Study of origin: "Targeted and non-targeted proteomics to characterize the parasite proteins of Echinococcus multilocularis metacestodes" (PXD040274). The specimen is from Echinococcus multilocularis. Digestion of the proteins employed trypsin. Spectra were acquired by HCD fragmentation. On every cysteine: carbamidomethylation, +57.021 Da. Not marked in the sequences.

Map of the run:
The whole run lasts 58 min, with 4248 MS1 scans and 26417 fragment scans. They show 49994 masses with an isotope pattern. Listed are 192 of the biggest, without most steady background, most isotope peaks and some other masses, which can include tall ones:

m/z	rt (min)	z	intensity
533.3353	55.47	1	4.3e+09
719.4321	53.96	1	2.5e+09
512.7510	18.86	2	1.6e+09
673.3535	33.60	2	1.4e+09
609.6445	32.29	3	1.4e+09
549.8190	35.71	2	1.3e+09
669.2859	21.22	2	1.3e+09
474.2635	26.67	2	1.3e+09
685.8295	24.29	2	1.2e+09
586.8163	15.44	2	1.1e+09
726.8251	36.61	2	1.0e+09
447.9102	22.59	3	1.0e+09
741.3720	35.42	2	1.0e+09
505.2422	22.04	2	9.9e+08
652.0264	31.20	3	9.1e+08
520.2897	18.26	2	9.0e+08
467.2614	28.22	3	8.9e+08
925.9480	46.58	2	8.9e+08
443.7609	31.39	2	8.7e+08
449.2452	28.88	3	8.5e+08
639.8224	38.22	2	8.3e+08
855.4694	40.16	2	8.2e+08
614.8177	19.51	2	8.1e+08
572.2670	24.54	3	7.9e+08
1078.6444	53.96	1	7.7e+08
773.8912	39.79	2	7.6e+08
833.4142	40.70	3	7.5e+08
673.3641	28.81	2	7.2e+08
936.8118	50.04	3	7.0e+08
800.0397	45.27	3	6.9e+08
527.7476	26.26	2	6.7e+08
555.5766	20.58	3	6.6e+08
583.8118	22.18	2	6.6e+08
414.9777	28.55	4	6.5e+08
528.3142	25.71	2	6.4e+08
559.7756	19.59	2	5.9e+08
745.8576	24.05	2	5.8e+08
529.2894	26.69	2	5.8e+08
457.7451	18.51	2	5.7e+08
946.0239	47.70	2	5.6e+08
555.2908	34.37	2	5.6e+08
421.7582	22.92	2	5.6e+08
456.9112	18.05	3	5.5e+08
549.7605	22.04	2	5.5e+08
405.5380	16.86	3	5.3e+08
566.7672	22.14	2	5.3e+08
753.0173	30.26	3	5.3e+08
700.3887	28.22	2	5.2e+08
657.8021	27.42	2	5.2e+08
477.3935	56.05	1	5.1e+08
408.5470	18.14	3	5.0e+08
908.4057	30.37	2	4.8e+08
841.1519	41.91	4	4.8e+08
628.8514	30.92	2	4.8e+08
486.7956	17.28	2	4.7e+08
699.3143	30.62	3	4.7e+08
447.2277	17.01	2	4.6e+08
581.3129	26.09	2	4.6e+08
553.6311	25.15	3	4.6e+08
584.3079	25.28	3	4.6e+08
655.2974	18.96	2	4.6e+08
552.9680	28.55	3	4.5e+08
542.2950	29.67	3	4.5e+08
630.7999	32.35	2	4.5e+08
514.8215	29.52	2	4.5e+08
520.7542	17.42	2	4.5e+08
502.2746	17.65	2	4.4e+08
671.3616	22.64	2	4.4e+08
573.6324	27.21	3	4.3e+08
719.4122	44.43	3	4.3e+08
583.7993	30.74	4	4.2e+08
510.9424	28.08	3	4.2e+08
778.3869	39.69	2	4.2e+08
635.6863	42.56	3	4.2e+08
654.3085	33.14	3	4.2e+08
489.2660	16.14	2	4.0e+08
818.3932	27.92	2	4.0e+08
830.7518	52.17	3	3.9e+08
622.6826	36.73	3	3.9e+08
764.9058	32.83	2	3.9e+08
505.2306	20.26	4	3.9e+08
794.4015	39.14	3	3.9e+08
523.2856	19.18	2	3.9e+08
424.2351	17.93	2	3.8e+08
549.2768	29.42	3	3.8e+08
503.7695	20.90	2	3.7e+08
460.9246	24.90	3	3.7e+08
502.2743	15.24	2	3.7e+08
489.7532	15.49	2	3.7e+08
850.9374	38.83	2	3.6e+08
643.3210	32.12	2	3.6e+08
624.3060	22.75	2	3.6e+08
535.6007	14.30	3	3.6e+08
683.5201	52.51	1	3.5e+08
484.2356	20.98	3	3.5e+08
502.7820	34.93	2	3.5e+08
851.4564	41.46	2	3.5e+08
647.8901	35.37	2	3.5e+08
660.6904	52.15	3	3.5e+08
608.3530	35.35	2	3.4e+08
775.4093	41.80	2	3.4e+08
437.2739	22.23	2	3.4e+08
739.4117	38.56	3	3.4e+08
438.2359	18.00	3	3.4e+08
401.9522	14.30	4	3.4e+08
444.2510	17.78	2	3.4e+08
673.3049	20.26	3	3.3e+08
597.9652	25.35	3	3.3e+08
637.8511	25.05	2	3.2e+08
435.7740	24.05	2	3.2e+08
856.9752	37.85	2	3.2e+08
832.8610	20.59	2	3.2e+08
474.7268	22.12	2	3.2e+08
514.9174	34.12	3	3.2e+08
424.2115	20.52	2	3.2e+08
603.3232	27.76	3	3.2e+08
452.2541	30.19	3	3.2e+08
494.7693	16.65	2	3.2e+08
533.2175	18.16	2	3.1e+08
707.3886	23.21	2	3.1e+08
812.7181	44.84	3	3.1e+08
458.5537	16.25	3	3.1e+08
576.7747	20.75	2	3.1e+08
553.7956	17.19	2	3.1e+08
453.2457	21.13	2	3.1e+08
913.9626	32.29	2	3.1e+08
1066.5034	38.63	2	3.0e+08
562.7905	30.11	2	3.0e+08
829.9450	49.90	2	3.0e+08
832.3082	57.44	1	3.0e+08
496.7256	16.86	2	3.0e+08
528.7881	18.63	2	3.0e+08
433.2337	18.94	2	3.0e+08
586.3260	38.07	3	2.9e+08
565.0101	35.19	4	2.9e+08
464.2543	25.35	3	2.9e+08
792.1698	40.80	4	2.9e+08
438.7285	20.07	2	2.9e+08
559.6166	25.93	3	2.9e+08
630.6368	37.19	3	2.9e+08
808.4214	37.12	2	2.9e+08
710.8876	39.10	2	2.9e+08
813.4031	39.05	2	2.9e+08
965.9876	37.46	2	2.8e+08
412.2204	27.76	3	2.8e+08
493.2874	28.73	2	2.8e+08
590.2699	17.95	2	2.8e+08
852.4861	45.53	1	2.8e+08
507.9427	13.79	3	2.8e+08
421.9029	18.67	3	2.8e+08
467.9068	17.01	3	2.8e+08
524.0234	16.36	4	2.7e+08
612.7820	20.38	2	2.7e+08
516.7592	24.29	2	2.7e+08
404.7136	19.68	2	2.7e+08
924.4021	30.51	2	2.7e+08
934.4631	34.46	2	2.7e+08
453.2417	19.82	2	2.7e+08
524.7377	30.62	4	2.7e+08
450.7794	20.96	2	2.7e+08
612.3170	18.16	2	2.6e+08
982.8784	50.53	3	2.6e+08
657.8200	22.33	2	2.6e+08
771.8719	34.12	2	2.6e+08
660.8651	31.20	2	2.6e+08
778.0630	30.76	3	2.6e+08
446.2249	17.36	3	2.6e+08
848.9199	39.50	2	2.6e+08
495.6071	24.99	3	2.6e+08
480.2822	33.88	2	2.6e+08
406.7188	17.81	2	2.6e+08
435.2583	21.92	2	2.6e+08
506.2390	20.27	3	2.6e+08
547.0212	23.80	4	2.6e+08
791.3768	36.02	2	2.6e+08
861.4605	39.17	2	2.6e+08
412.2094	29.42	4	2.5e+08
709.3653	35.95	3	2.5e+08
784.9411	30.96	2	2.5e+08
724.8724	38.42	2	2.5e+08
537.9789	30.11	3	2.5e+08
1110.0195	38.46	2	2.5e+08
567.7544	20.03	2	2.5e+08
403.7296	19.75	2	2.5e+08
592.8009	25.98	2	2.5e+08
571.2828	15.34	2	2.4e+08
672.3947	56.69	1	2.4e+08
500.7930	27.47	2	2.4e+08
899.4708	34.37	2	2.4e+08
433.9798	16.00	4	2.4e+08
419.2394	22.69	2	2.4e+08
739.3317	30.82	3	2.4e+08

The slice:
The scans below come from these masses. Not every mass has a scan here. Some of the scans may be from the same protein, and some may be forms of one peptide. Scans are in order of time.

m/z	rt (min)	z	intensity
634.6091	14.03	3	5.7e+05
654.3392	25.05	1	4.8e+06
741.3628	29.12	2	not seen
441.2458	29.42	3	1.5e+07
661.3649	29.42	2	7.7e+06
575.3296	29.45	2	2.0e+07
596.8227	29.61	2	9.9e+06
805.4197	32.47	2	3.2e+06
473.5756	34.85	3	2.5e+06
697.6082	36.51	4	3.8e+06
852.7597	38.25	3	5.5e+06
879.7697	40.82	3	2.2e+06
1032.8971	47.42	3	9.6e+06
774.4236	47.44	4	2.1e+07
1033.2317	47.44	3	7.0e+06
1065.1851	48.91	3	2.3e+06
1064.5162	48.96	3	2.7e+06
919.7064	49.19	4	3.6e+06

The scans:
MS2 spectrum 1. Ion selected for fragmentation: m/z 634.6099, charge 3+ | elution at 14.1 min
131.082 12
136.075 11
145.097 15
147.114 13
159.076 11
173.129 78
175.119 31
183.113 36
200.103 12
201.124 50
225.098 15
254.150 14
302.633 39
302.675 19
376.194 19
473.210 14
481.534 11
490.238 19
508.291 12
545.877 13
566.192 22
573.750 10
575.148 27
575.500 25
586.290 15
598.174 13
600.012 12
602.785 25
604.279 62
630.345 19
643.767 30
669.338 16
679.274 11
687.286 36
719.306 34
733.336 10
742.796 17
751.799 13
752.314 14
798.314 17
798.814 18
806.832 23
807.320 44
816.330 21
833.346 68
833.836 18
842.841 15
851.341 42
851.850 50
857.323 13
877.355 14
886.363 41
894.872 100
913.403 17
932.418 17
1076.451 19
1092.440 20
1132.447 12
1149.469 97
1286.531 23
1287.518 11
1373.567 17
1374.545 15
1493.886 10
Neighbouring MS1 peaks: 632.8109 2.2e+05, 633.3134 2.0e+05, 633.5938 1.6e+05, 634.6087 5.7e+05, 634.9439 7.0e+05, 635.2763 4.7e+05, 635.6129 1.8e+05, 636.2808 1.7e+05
Interpreted peaks: 131.082 int(SA-CO) | 159.076 int(SA) | 173.129 a2 | 175.119 y1 | 183.113 b2-H2O | 200.103 int(AQ) | 201.124 b2 | 225.098 int(SH) | 254.150 b3-H2O | 376.194 y3 | 473.210 y4-NH3 | 490.238 y4 | 604.279 y5 | 643.767 y11++ | 687.286 y12++ | 719.306 y6 | 742.796 y13-H2O++ | 751.799 y13++ | 798.314 b15-H2O++ | 798.814 b15-NH3++ | 806.832 y14-H2O++ | 807.320 b15++ | 816.330 y7-NH3 | 833.346 y7 | 842.841 y15-NH3++ | 851.341 y15++ | 851.850 y15++ 13C | 886.363 y16-NH3++ | 894.872 y16++ | 932.418 y8 | 1092.440 y9 | 1132.447 y10-NH3 | 1149.469 y10 | 1286.531 y11 | 1373.567 y12
Likeliest peptide: ISAQESHGCVNDNNSNR 99%

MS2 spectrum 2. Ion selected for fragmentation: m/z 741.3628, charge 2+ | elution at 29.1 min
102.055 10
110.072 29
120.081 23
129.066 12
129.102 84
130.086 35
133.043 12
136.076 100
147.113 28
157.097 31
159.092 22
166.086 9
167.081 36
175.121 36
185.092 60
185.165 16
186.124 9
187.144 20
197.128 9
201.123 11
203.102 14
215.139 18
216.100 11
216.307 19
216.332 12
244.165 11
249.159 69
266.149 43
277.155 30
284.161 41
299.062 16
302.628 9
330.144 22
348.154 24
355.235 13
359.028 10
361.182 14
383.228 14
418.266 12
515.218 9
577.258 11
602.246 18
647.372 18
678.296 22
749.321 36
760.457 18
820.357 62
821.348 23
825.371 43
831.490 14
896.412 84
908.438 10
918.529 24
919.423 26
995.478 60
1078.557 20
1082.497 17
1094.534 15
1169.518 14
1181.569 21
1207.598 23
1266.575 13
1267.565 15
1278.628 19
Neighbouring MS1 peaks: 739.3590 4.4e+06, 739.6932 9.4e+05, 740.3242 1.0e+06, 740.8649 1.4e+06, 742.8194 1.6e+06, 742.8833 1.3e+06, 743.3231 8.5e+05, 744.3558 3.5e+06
Interpreted peaks: none made
Likeliest peptide: unknown
Seems to contain ions of: TTPSVVAFTSEGER (2+), giving 203.102 b2 | 361.182 y3 | 577.258 y5 | 825.371 y7 | 896.412 y8 | 995.478 y9 | 1278.628 y12

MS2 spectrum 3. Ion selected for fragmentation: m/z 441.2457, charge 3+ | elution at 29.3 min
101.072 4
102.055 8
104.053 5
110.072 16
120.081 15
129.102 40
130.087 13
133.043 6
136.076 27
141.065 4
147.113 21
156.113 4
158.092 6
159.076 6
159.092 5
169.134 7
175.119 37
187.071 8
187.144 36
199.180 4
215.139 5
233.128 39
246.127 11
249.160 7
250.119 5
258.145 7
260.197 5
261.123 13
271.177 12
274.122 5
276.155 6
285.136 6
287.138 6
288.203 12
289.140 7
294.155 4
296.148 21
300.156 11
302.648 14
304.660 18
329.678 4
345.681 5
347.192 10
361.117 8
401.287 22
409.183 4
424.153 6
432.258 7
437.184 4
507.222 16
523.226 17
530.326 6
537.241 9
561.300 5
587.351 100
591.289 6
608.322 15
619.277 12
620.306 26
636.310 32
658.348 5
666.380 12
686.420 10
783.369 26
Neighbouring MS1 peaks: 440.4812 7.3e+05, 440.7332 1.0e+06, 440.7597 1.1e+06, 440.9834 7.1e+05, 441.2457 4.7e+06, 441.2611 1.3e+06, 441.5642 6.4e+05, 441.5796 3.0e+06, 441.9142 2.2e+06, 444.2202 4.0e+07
Interpreted peaks: 102.055 Imm-E | 110.072 Imm-H | 129.102 a2 | 158.092 y1-NH3 | 175.119 y1 | 271.177 y2-NH3 | 288.203 y2 | 294.155 b3 | 300.156 int(GEI) | 401.287 y3 | 409.183 b4 | 523.226 b5 | 530.326 y4 | 587.351 y5 | 619.277 b6-NH3 | 636.310 b6 | 686.420 y6
Likeliest peptide: VGHDNLVGEIIR 99%

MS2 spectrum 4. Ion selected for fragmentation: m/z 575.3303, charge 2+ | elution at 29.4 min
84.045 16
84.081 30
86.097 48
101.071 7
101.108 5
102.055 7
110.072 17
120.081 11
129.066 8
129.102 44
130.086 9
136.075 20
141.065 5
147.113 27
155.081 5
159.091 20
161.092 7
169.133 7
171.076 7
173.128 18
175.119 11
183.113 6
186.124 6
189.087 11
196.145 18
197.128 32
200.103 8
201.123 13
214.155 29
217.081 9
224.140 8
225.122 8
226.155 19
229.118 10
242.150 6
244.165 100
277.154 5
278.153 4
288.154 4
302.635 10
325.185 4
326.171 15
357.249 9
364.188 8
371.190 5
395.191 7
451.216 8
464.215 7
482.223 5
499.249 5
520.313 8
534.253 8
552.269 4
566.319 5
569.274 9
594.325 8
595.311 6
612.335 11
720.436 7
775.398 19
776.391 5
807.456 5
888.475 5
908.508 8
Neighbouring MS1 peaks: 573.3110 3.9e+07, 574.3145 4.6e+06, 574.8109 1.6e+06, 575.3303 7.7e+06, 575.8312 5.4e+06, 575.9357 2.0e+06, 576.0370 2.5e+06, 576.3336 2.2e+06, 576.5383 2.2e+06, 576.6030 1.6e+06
Interpreted peaks: 84.045 Imm-Q-NH3 | 84.081 Imm-K-NH3 | 86.097 Imm-L/I | 101.071 a1 | 101.108 Imm-K | 129.102 y1-H2O | 130.086 y1-NH3 | 136.075 Imm-Y | 147.113 y1 | 161.092 int(TS-CO) | 171.076 int(TS-H2O) | 173.128 int(SI-CO) | 183.113 int(SI-H2O) | 189.087 int(TS) | 201.123 int(SI) | 214.155 a2 | 224.140 b2-H2O | 225.122 b2-NH3 | 226.155 y2-H2O | 242.150 b2 | 244.165 y2 | 277.154 int(IY) | 288.154 int(SSI) | 325.185 b3-H2O | 326.171 b3-NH3 | 357.249 y3 | 364.188 int(SIY) | 451.216 int(SSIY) | 499.249 b5-H2O | 520.313 y4 | 566.319 precursor-H2O++ | 612.335 b6-H2O | 720.436 y6 | 775.398 b7-H2O | 807.456 y7 | 888.475 b8-H2O | 908.508 y8
Likeliest peptide: QLTSSIYIPK 99%

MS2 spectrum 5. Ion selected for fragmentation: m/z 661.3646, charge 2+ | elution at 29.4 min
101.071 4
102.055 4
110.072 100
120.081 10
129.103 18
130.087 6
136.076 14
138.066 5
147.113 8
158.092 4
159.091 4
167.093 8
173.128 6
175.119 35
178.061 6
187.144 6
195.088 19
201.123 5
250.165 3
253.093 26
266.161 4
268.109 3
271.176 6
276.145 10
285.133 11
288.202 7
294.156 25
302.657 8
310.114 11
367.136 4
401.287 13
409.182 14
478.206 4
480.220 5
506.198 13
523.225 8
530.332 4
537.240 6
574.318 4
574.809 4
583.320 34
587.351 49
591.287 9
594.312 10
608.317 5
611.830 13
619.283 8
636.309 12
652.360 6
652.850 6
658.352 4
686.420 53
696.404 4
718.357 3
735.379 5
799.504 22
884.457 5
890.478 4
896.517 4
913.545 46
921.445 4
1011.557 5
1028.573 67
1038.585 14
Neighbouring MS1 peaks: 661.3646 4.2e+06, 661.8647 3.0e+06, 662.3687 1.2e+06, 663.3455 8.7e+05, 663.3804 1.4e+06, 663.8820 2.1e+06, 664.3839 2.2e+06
The same neutral mass as scan 3, at another charge and at about the same time. Shared peaks include that scan's b5, b6, y1, y2, y3, y4, y5 and y6.
Interpreted peaks: 102.055 Imm-E | 110.072 Imm-H | 129.103 a2 | 158.092 y1-NH3 | 167.093 int(GH-CO) | 175.119 y1 | 195.088 int(GH) | 253.093 int(HD) | 266.161 a3 | 271.176 y2-NH3 | 276.145 b3-H2O | 288.202 y2 | 294.156 b3 | 310.114 int(GHD) | 367.136 int(HDN) | 401.287 y3 | 409.182 b4 | 480.220 int(HDNL) | 506.198 b5-NH3 | 523.225 b5 | 530.332 y4 | 574.809 y10-NH3++ | 583.320 y10++ | 587.351 y5 | 608.317 a6 | 611.830 y11++ | 619.283 b6-NH3 | 636.309 b6 | 652.360 precursor-H2O++ | 652.850 precursor-NH3++ | 686.420 y6 | 718.357 b7-NH3 | 735.379 b7 | 799.504 y7 | 896.517 y8-NH3 | 913.545 y8 | 921.445 b9 | 1028.573 y9
Likeliest peptide: VGHDNLVGEIIR 99%

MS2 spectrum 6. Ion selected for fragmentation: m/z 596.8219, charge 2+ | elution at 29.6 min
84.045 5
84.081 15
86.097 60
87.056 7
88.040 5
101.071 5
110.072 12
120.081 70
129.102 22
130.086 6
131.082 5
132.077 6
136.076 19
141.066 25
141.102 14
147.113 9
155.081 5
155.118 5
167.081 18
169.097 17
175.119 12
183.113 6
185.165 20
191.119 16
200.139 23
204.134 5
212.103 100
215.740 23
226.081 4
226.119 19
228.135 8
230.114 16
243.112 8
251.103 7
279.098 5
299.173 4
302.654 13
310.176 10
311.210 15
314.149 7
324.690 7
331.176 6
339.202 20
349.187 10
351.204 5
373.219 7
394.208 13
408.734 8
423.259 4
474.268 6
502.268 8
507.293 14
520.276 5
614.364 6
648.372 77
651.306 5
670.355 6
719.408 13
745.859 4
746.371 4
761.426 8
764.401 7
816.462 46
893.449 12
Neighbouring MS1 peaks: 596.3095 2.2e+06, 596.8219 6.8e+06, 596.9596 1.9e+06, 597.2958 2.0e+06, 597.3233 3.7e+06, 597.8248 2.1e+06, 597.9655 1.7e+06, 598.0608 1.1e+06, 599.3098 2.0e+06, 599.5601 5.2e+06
Interpreted peaks: none made
Likeliest peptide: not identified

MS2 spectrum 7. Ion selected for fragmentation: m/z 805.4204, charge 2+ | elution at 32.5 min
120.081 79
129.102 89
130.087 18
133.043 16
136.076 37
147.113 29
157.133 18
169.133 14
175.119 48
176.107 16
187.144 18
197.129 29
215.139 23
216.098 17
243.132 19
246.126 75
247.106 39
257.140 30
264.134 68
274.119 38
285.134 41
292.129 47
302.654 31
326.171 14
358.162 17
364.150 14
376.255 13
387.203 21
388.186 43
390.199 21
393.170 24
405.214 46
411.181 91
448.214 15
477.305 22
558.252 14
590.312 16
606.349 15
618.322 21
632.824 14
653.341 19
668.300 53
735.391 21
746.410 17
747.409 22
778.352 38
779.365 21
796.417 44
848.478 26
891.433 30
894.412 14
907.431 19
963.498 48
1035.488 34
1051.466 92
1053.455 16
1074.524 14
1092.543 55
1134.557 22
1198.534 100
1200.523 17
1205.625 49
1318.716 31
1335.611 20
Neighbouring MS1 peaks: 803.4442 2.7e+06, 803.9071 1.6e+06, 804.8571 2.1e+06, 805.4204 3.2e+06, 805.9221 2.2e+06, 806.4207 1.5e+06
Interpreted peaks: 120.081 Imm-F | 129.102 y1-H2O | 130.087 y1-NH3 | 147.113 y1 | 390.199 y3 | 590.312 y5 | 746.410 y7 | 747.409 y7 13C
Likeliest peptide: FTNTLDAVGVSINEK as its M+2 isotope 50%; or something else 50%

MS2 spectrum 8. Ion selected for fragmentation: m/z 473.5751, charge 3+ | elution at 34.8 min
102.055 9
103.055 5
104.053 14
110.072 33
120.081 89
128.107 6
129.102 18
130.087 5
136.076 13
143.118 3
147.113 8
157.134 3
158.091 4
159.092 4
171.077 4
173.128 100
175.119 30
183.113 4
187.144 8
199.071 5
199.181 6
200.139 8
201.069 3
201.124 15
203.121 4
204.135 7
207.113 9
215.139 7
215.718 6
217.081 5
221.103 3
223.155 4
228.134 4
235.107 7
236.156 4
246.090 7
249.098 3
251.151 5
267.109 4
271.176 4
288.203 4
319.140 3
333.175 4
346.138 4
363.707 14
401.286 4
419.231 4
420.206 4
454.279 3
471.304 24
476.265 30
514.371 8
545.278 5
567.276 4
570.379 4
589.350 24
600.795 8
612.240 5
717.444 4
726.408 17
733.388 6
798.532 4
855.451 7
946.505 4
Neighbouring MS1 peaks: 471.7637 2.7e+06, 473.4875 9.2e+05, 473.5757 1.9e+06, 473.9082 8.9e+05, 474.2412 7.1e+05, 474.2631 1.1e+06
Interpreted peaks: 102.055 Imm-E | 104.053 Imm-M | 110.072 Imm-H | 120.081 Imm-F | 158.091 y1-NH3 | 173.128 a2 | 175.119 y1 | 183.113 b2-H2O | 199.071 int(ES-H2O) | 201.124 b2 | 207.113 int(SF-CO) | 217.081 int(ES) | 223.155 int(HL-CO) | 235.107 int(SF) | 249.098 int(EH-H2O) | 251.151 int(HL) | 267.109 int(EH) | 271.176 y2-NH3 | 288.203 y2 | 363.707 y6++ | 476.265 y4 | 545.278 y9++ | 589.350 y5 | 600.795 y10-H2O++ | 726.408 y6 | 855.451 y7
Likeliest peptide: SLESFEHLGMLR 99%

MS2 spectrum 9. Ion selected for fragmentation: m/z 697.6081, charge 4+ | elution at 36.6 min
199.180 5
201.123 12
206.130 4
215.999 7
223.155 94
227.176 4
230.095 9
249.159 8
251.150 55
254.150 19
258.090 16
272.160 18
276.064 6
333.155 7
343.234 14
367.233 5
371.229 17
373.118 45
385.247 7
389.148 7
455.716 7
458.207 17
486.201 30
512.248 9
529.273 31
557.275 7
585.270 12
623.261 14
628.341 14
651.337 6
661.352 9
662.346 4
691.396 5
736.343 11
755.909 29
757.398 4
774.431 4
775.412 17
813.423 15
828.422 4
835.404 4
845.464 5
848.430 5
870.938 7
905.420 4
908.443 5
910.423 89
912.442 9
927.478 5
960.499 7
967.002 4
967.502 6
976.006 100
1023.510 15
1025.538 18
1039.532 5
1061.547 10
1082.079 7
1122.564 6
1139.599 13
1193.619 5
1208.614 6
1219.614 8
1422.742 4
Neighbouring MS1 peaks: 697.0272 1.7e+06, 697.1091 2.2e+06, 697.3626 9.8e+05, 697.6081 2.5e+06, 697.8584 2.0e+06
Interpreted peaks: none made
Likeliest peptide: none found

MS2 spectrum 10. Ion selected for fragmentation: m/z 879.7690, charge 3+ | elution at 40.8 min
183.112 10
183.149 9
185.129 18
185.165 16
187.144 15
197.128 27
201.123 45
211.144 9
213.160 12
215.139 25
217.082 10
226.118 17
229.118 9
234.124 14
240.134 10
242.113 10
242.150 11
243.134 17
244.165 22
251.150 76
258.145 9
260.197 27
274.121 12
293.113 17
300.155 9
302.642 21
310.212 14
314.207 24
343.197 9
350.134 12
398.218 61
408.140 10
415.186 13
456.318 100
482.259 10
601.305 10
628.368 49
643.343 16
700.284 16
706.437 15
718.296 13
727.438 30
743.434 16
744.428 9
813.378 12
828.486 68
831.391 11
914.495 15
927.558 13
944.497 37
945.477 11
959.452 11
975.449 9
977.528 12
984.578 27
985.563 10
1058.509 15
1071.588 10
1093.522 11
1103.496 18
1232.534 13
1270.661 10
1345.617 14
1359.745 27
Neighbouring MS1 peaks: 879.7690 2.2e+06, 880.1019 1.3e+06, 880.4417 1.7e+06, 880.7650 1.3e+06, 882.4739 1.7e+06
Interpreted peaks: 215.139 a2 | 240.134 int(GVT-H2O) | 243.134 b2 | 258.145 int(GVT) | 260.197 y2 | 300.155 b3 | 310.212 int(PVL) | 343.197 int(TIQ) | 408.140 int(YED) | 415.186 b4 | 456.318 y4 | 628.368 y6 | 718.296 b7 | 727.438 y7 | 813.378 b8-H2O | 828.486 y8 | 831.391 b8 | 927.558 y9 | 959.452 b9 | 984.578 y10 | 1058.509 b10 | 1071.588 y11 | 1270.661 y13-NH3
Likeliest peptide: LEGDMATIQVYEDTSGVTVGDPVLK 99%

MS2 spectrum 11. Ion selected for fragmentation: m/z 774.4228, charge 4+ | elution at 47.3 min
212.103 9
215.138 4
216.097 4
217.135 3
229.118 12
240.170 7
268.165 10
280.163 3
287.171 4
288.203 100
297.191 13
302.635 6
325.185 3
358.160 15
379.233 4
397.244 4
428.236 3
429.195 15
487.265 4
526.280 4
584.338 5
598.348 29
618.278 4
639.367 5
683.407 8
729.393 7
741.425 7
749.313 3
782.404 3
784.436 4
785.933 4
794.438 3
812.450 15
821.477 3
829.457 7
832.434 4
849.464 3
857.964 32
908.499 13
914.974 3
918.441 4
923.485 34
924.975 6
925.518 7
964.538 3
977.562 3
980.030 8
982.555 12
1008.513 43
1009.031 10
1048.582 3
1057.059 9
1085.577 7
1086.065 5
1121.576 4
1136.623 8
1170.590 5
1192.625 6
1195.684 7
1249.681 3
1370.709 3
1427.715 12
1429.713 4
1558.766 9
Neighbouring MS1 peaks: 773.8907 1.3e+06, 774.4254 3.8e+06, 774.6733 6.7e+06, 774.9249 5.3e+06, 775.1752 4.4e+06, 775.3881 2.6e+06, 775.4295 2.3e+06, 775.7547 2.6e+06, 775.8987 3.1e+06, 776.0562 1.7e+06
Interpreted peaks: 212.103 int(GPG) | 229.118 int(VE) | 268.165 int(LGP) | 287.171 b3 | 288.203 y2 | 325.185 int(LGPG) | 397.244 int(PLSV) | 584.338 b6 | 598.348 y10++ | 639.367 int(PLSVEL) | 683.407 b7 | 729.393 y12++ | 741.425 y6 | 785.933 y13++ | 794.438 b8-H2O | 812.450 b8 | 829.457 y14++ | 849.464 y15-NH3++ | 857.964 y15++ | 908.499 b9-NH3 | 914.974 y16-NH3++ | 923.485 y16++ | 964.538 b10-H2O | 980.030 y17++ | 982.555 b10 | 1057.059 y19++ | 1085.577 y20++ | 1136.623 b12 | 1195.684 y10
Likeliest peptide: TGKPLSVELGPGIMGSIFDGIQRPLQDIR 99%

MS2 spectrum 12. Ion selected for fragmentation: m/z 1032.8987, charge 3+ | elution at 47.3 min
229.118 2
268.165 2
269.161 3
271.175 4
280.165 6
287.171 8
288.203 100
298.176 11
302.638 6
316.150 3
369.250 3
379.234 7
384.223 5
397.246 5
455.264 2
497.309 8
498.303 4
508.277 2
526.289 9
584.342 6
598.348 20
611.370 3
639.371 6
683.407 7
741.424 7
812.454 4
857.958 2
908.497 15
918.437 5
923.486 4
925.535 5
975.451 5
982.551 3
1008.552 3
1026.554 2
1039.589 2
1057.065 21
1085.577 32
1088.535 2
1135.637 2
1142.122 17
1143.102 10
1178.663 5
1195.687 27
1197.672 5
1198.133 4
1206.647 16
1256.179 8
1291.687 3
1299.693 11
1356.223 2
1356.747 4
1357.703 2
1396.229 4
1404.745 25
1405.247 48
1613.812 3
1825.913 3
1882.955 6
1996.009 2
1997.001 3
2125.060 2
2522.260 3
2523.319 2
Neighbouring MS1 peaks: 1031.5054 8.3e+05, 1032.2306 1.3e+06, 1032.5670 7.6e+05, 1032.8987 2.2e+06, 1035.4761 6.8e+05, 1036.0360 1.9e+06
Interpreted peaks: 229.118 int(VE) | 268.165 int(LGP) | 269.161 b3-H2O | 271.175 y2-NH3 | 280.165 int(PLS-H2O) | 287.171 b3 | 288.203 y2 | 298.176 int(PLS) | 316.150 int(SVE) | 384.223 b4 | 397.246 int(PLSV) | 497.309 b5 | 526.289 int(PLSVE) | 584.342 b6 | 598.348 y10++ | 639.371 int(PLSVEL) | 683.407 b7 | 741.424 y6 | 812.454 b8 | 857.958 y15++ | 908.497 b9-NH3 | 923.486 y16++ | 925.535 b9 | 982.551 b10 | 1008.552 y18++ | 1026.554 precursor-NH3+++ | 1057.065 y19++ | 1085.577 y20++ | 1142.122 y21++ | 1178.663 y10-NH3 | 1195.687 y10 | 1198.133 y22-NH3++ | 1206.647 y22++ | 1256.179 y23++ | 1299.693 y24++ | 1356.223 y25++ | 1396.229 y26-NH3++ | 1404.745 y26++ | 1405.247 y26++ 13C | 1882.955 b19-NH3
Likeliest peptide: TGKPLSVELGPGIMGSIFDGIQRPLQDIR as its M+2 isotope 99%

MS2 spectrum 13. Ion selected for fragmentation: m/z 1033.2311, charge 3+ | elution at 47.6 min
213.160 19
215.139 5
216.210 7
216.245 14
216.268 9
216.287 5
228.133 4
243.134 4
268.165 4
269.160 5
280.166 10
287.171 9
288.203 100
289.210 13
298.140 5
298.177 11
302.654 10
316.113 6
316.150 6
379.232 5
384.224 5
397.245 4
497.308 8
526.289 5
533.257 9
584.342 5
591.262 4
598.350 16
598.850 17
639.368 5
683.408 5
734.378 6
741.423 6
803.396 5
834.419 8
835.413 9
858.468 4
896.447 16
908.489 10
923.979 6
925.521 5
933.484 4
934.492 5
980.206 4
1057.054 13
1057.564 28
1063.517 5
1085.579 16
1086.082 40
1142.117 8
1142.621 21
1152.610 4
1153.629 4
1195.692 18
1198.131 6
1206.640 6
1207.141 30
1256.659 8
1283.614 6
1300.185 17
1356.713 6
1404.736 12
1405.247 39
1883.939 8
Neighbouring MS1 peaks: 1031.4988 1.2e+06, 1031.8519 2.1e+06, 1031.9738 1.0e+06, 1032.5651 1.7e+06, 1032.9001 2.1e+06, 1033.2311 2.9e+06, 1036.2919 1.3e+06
Interpreted peaks: 215.139 int(EL-CO) | 243.134 int(EL) | 268.165 int(LGP) | 269.160 b3-H2O | 280.166 int(PLS-H2O) | 287.171 b3 | 288.203 y2 | 298.140 int(SVE-H2O) | 298.177 int(PLS) | 316.150 int(SVE) | 384.224 b4 | 397.245 int(PLSV) | 497.308 b5 | 526.289 int(PLSVE) | 584.342 b6 | 598.850 y10++ | 639.368 int(PLSVEL) | 683.408 b7 | 741.423 y6 | 858.468 y15++ | 923.979 y16++ | 925.521 b9 | 1057.564 y19++ | 1086.082 y20++ | 1142.621 y21++ | 1198.131 y22-H2O++ | 1207.141 y22++ | 1256.659 y23++ | 1300.185 y24++ | 1356.713 y25++ | 1404.736 b27++ | 1405.247 y26++
Likeliest peptide: TGKPLSVELGPGIMGSIFDGIQ[Deamidated]RPLQDIR as its M+2 isotope 85%; or something else 15%

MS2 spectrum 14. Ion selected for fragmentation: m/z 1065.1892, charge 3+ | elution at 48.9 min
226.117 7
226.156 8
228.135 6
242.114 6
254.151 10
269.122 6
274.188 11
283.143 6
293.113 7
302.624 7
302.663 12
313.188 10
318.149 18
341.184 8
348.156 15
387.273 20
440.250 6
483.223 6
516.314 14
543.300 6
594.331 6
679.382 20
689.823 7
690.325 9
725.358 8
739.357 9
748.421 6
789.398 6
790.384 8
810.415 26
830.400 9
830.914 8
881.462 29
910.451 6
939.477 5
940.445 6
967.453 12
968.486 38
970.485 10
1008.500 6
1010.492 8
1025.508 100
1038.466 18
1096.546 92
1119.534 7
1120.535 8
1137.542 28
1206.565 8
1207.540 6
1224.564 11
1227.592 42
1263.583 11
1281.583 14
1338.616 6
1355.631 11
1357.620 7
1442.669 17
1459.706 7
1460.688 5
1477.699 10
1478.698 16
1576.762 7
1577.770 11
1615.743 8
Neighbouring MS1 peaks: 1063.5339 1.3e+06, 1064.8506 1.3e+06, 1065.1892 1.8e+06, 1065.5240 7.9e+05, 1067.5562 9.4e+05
Interpreted peaks: 242.114 int(SGP) | 254.151 int(GPV) | 274.188 y2 | 293.113 int(YE) | 341.184 int(VSGP) | 348.156 b3 | 387.273 y3 | 483.223 int(YGYV) | 516.314 y4 | 679.382 y5 | 689.823 b13++ | 690.325 b13++ 13C | 739.357 b14++ | 810.415 y6 | 830.400 b16-H2O++ | 881.462 y7 | 968.486 y8 | 1008.500 y9-NH3 | 1025.508 y9 | 1038.466 b9 | 1096.546 y10 | 1119.534 b10-H2O | 1120.535 b10-H2O 13C | 1137.542 b10 | 1206.565 b11-H2O | 1224.564 b11 | 1227.592 y11 | 1263.583 b12-H2O | 1281.583 b12 | 1338.616 y12-NH3 | 1355.631 y12 | 1442.669 y13 | 1459.706 b14-H2O | 1477.699 b14 | 1478.698 b14 13C | 1576.762 b15 | 1577.770 b15 13C
Likeliest peptide: EAFYGYVHAVSGPVVTASQMAGSAMYELVR as its M+3 isotope 99%

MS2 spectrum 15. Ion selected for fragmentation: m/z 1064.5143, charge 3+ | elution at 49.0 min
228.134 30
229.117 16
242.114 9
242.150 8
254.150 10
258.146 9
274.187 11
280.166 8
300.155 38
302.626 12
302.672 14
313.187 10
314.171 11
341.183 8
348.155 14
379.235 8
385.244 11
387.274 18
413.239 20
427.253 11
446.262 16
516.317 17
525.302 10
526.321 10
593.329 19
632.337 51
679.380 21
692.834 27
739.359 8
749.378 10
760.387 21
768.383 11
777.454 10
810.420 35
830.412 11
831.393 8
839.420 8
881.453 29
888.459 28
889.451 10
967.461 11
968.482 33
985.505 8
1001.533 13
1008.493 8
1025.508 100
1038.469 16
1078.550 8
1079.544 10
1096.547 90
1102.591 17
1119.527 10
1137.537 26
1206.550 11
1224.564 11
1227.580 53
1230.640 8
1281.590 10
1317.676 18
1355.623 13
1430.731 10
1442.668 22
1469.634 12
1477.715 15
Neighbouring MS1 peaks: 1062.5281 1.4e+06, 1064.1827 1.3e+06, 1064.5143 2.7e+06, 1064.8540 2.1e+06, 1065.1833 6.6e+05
Interpreted peaks: 242.114 int(SGP) | 254.150 int(GPV) | 258.146 int(AVS) | 274.187 y2 | 341.183 int(VSGP) | 348.155 b3 | 387.274 y3 | 516.317 y4 | 679.380 y5 | 739.359 b14++ | 810.420 y6 | 830.412 b16-H2O++ | 839.420 b16++ | 881.453 y7 | 968.482 y8 | 1008.493 y9-NH3 | 1025.508 y9 | 1038.469 b9 | 1078.550 y10-H2O | 1079.544 y10-H2O 13C | 1096.547 y10 | 1119.527 b10-H2O | 1137.537 b10 | 1206.550 b11-H2O | 1224.564 b11 | 1227.580 y11 | 1230.640 y24++ | 1281.590 b12 | 1355.623 y12 | 1442.668 y13 | 1477.715 b14
Likeliest peptide: EAFYGYVHAVSGPVVTASQMAGSAMYELVR as its M+1 isotope 99%

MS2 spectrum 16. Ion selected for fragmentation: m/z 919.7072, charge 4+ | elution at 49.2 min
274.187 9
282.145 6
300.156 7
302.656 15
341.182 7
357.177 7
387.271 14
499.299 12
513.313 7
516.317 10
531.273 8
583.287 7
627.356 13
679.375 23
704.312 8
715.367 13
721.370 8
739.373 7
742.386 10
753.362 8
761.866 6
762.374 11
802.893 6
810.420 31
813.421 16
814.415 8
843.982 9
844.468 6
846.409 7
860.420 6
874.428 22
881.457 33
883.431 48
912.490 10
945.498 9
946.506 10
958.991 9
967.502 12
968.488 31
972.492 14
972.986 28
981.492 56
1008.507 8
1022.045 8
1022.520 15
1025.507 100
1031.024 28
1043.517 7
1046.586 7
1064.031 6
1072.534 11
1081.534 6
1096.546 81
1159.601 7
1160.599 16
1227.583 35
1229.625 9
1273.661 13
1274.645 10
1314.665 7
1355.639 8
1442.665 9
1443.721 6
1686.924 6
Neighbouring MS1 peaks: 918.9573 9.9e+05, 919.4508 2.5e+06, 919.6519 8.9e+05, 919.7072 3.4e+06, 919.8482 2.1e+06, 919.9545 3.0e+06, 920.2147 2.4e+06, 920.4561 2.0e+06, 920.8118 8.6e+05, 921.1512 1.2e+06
Interpreted peaks: 274.187 y2 | 341.182 int(VSGP) | 357.177 b3 | 387.271 y3 | 516.317 y4 | 679.375 y5 | 721.370 b20+++ | 753.362 b13-NH3++ | 761.866 b13++ | 762.374 b13++ 13C | 802.893 b14-NH3++ | 810.420 y6 | 814.415 b7-H2O | 846.409 b15-NH3++ | 860.420 b24+++ | 874.428 b16-H2O++ | 881.457 y7 | 883.431 b16++ | 968.488 y8 | 972.492 b18-H2O++ | 972.986 b18-NH3++ | 981.492 b18++ | 1022.520 b19-NH3++ | 1025.507 y9 | 1031.024 b19++ | 1072.534 b20-H2O++ | 1096.546 y10 | 1227.583 y11 | 1355.639 y12 | 1442.665 y13
Likeliest peptide: QLDKEAFYGYVHAVSGPVVTASQMAGSAMYELVR as its M+1 isotope 99%

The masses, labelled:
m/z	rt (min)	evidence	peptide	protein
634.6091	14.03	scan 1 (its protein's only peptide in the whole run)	ISAQESHGCVNDNNSNR	ubiquitinyl hydrolase 1 (A0A068XY86) (rests on one peptide)
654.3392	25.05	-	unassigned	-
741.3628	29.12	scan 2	unassigned	-
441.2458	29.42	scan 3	VGHDNLVGEIIR	H(+)-transporting two-sector ATPase (A0A087W0E8)
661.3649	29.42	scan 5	VGHDNLVGEIIR	H(+)-transporting two-sector ATPase (A0A087W0E8)
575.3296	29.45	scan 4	QLTSSIYIPK	H(+)-transporting two-sector ATPase (A0A087W0E8)
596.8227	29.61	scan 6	unassigned	-
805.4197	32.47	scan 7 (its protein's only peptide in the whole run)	FTNTLDAVGVSINEK as its M+2 isotope (uncertain)	alpha-1,2-Mannosidase (A0A068Y8V2), if the peptide is right (rests on one peptide)
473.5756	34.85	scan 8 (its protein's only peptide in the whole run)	SLESFEHLGMLR	alpha-1,2-Mannosidase (A0A068Y8V2) (rests on one peptide)
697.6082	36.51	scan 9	unassigned	-
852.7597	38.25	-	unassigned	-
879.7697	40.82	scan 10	LEGDMATIQVYEDTSGVTVGDPVLK	H(+)-transporting two-sector ATPase (A0A087W0E8)
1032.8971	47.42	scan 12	TGKPLSVELGPGIMGSIFDGIQRPLQDIR as its M+2 isotope	H(+)-transporting two-sector ATPase (A0A087W0E8)
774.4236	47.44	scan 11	TGKPLSVELGPGIMGSIFDGIQRPLQDIR	H(+)-transporting two-sector ATPase (A0A087W0E8)
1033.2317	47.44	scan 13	TGKPLSVELGPGIMGSIFDGIQ[Deamidated]RPLQDIR as its M+2 isotope	H(+)-transporting two-sector ATPase (A0A087W0E8)
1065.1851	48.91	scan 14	EAFYGYVHAVSGPVVTASQMAGSAMYELVR as its M+3 isotope	H(+)-transporting two-sector ATPase (A0A087W0E8)
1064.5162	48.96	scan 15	EAFYGYVHAVSGPVVTASQMAGSAMYELVR as its M+1 isotope	H(+)-transporting two-sector ATPase (A0A087W0E8)
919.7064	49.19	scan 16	QLDKEAFYGYVHAVSGPVVTASQMAGSAMYELVR as its M+1 isotope	H(+)-transporting two-sector ATPase (A0A087W0E8)

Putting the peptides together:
- Scans 3, 4, 5, 10, 11, 12, 13, 14, 15 and 16: 6 peptides of H(+)-transporting two-sector ATPase (EmuJ_000183100, A0A087W0E8). These scans cover residues 13-122 of its 621 residues.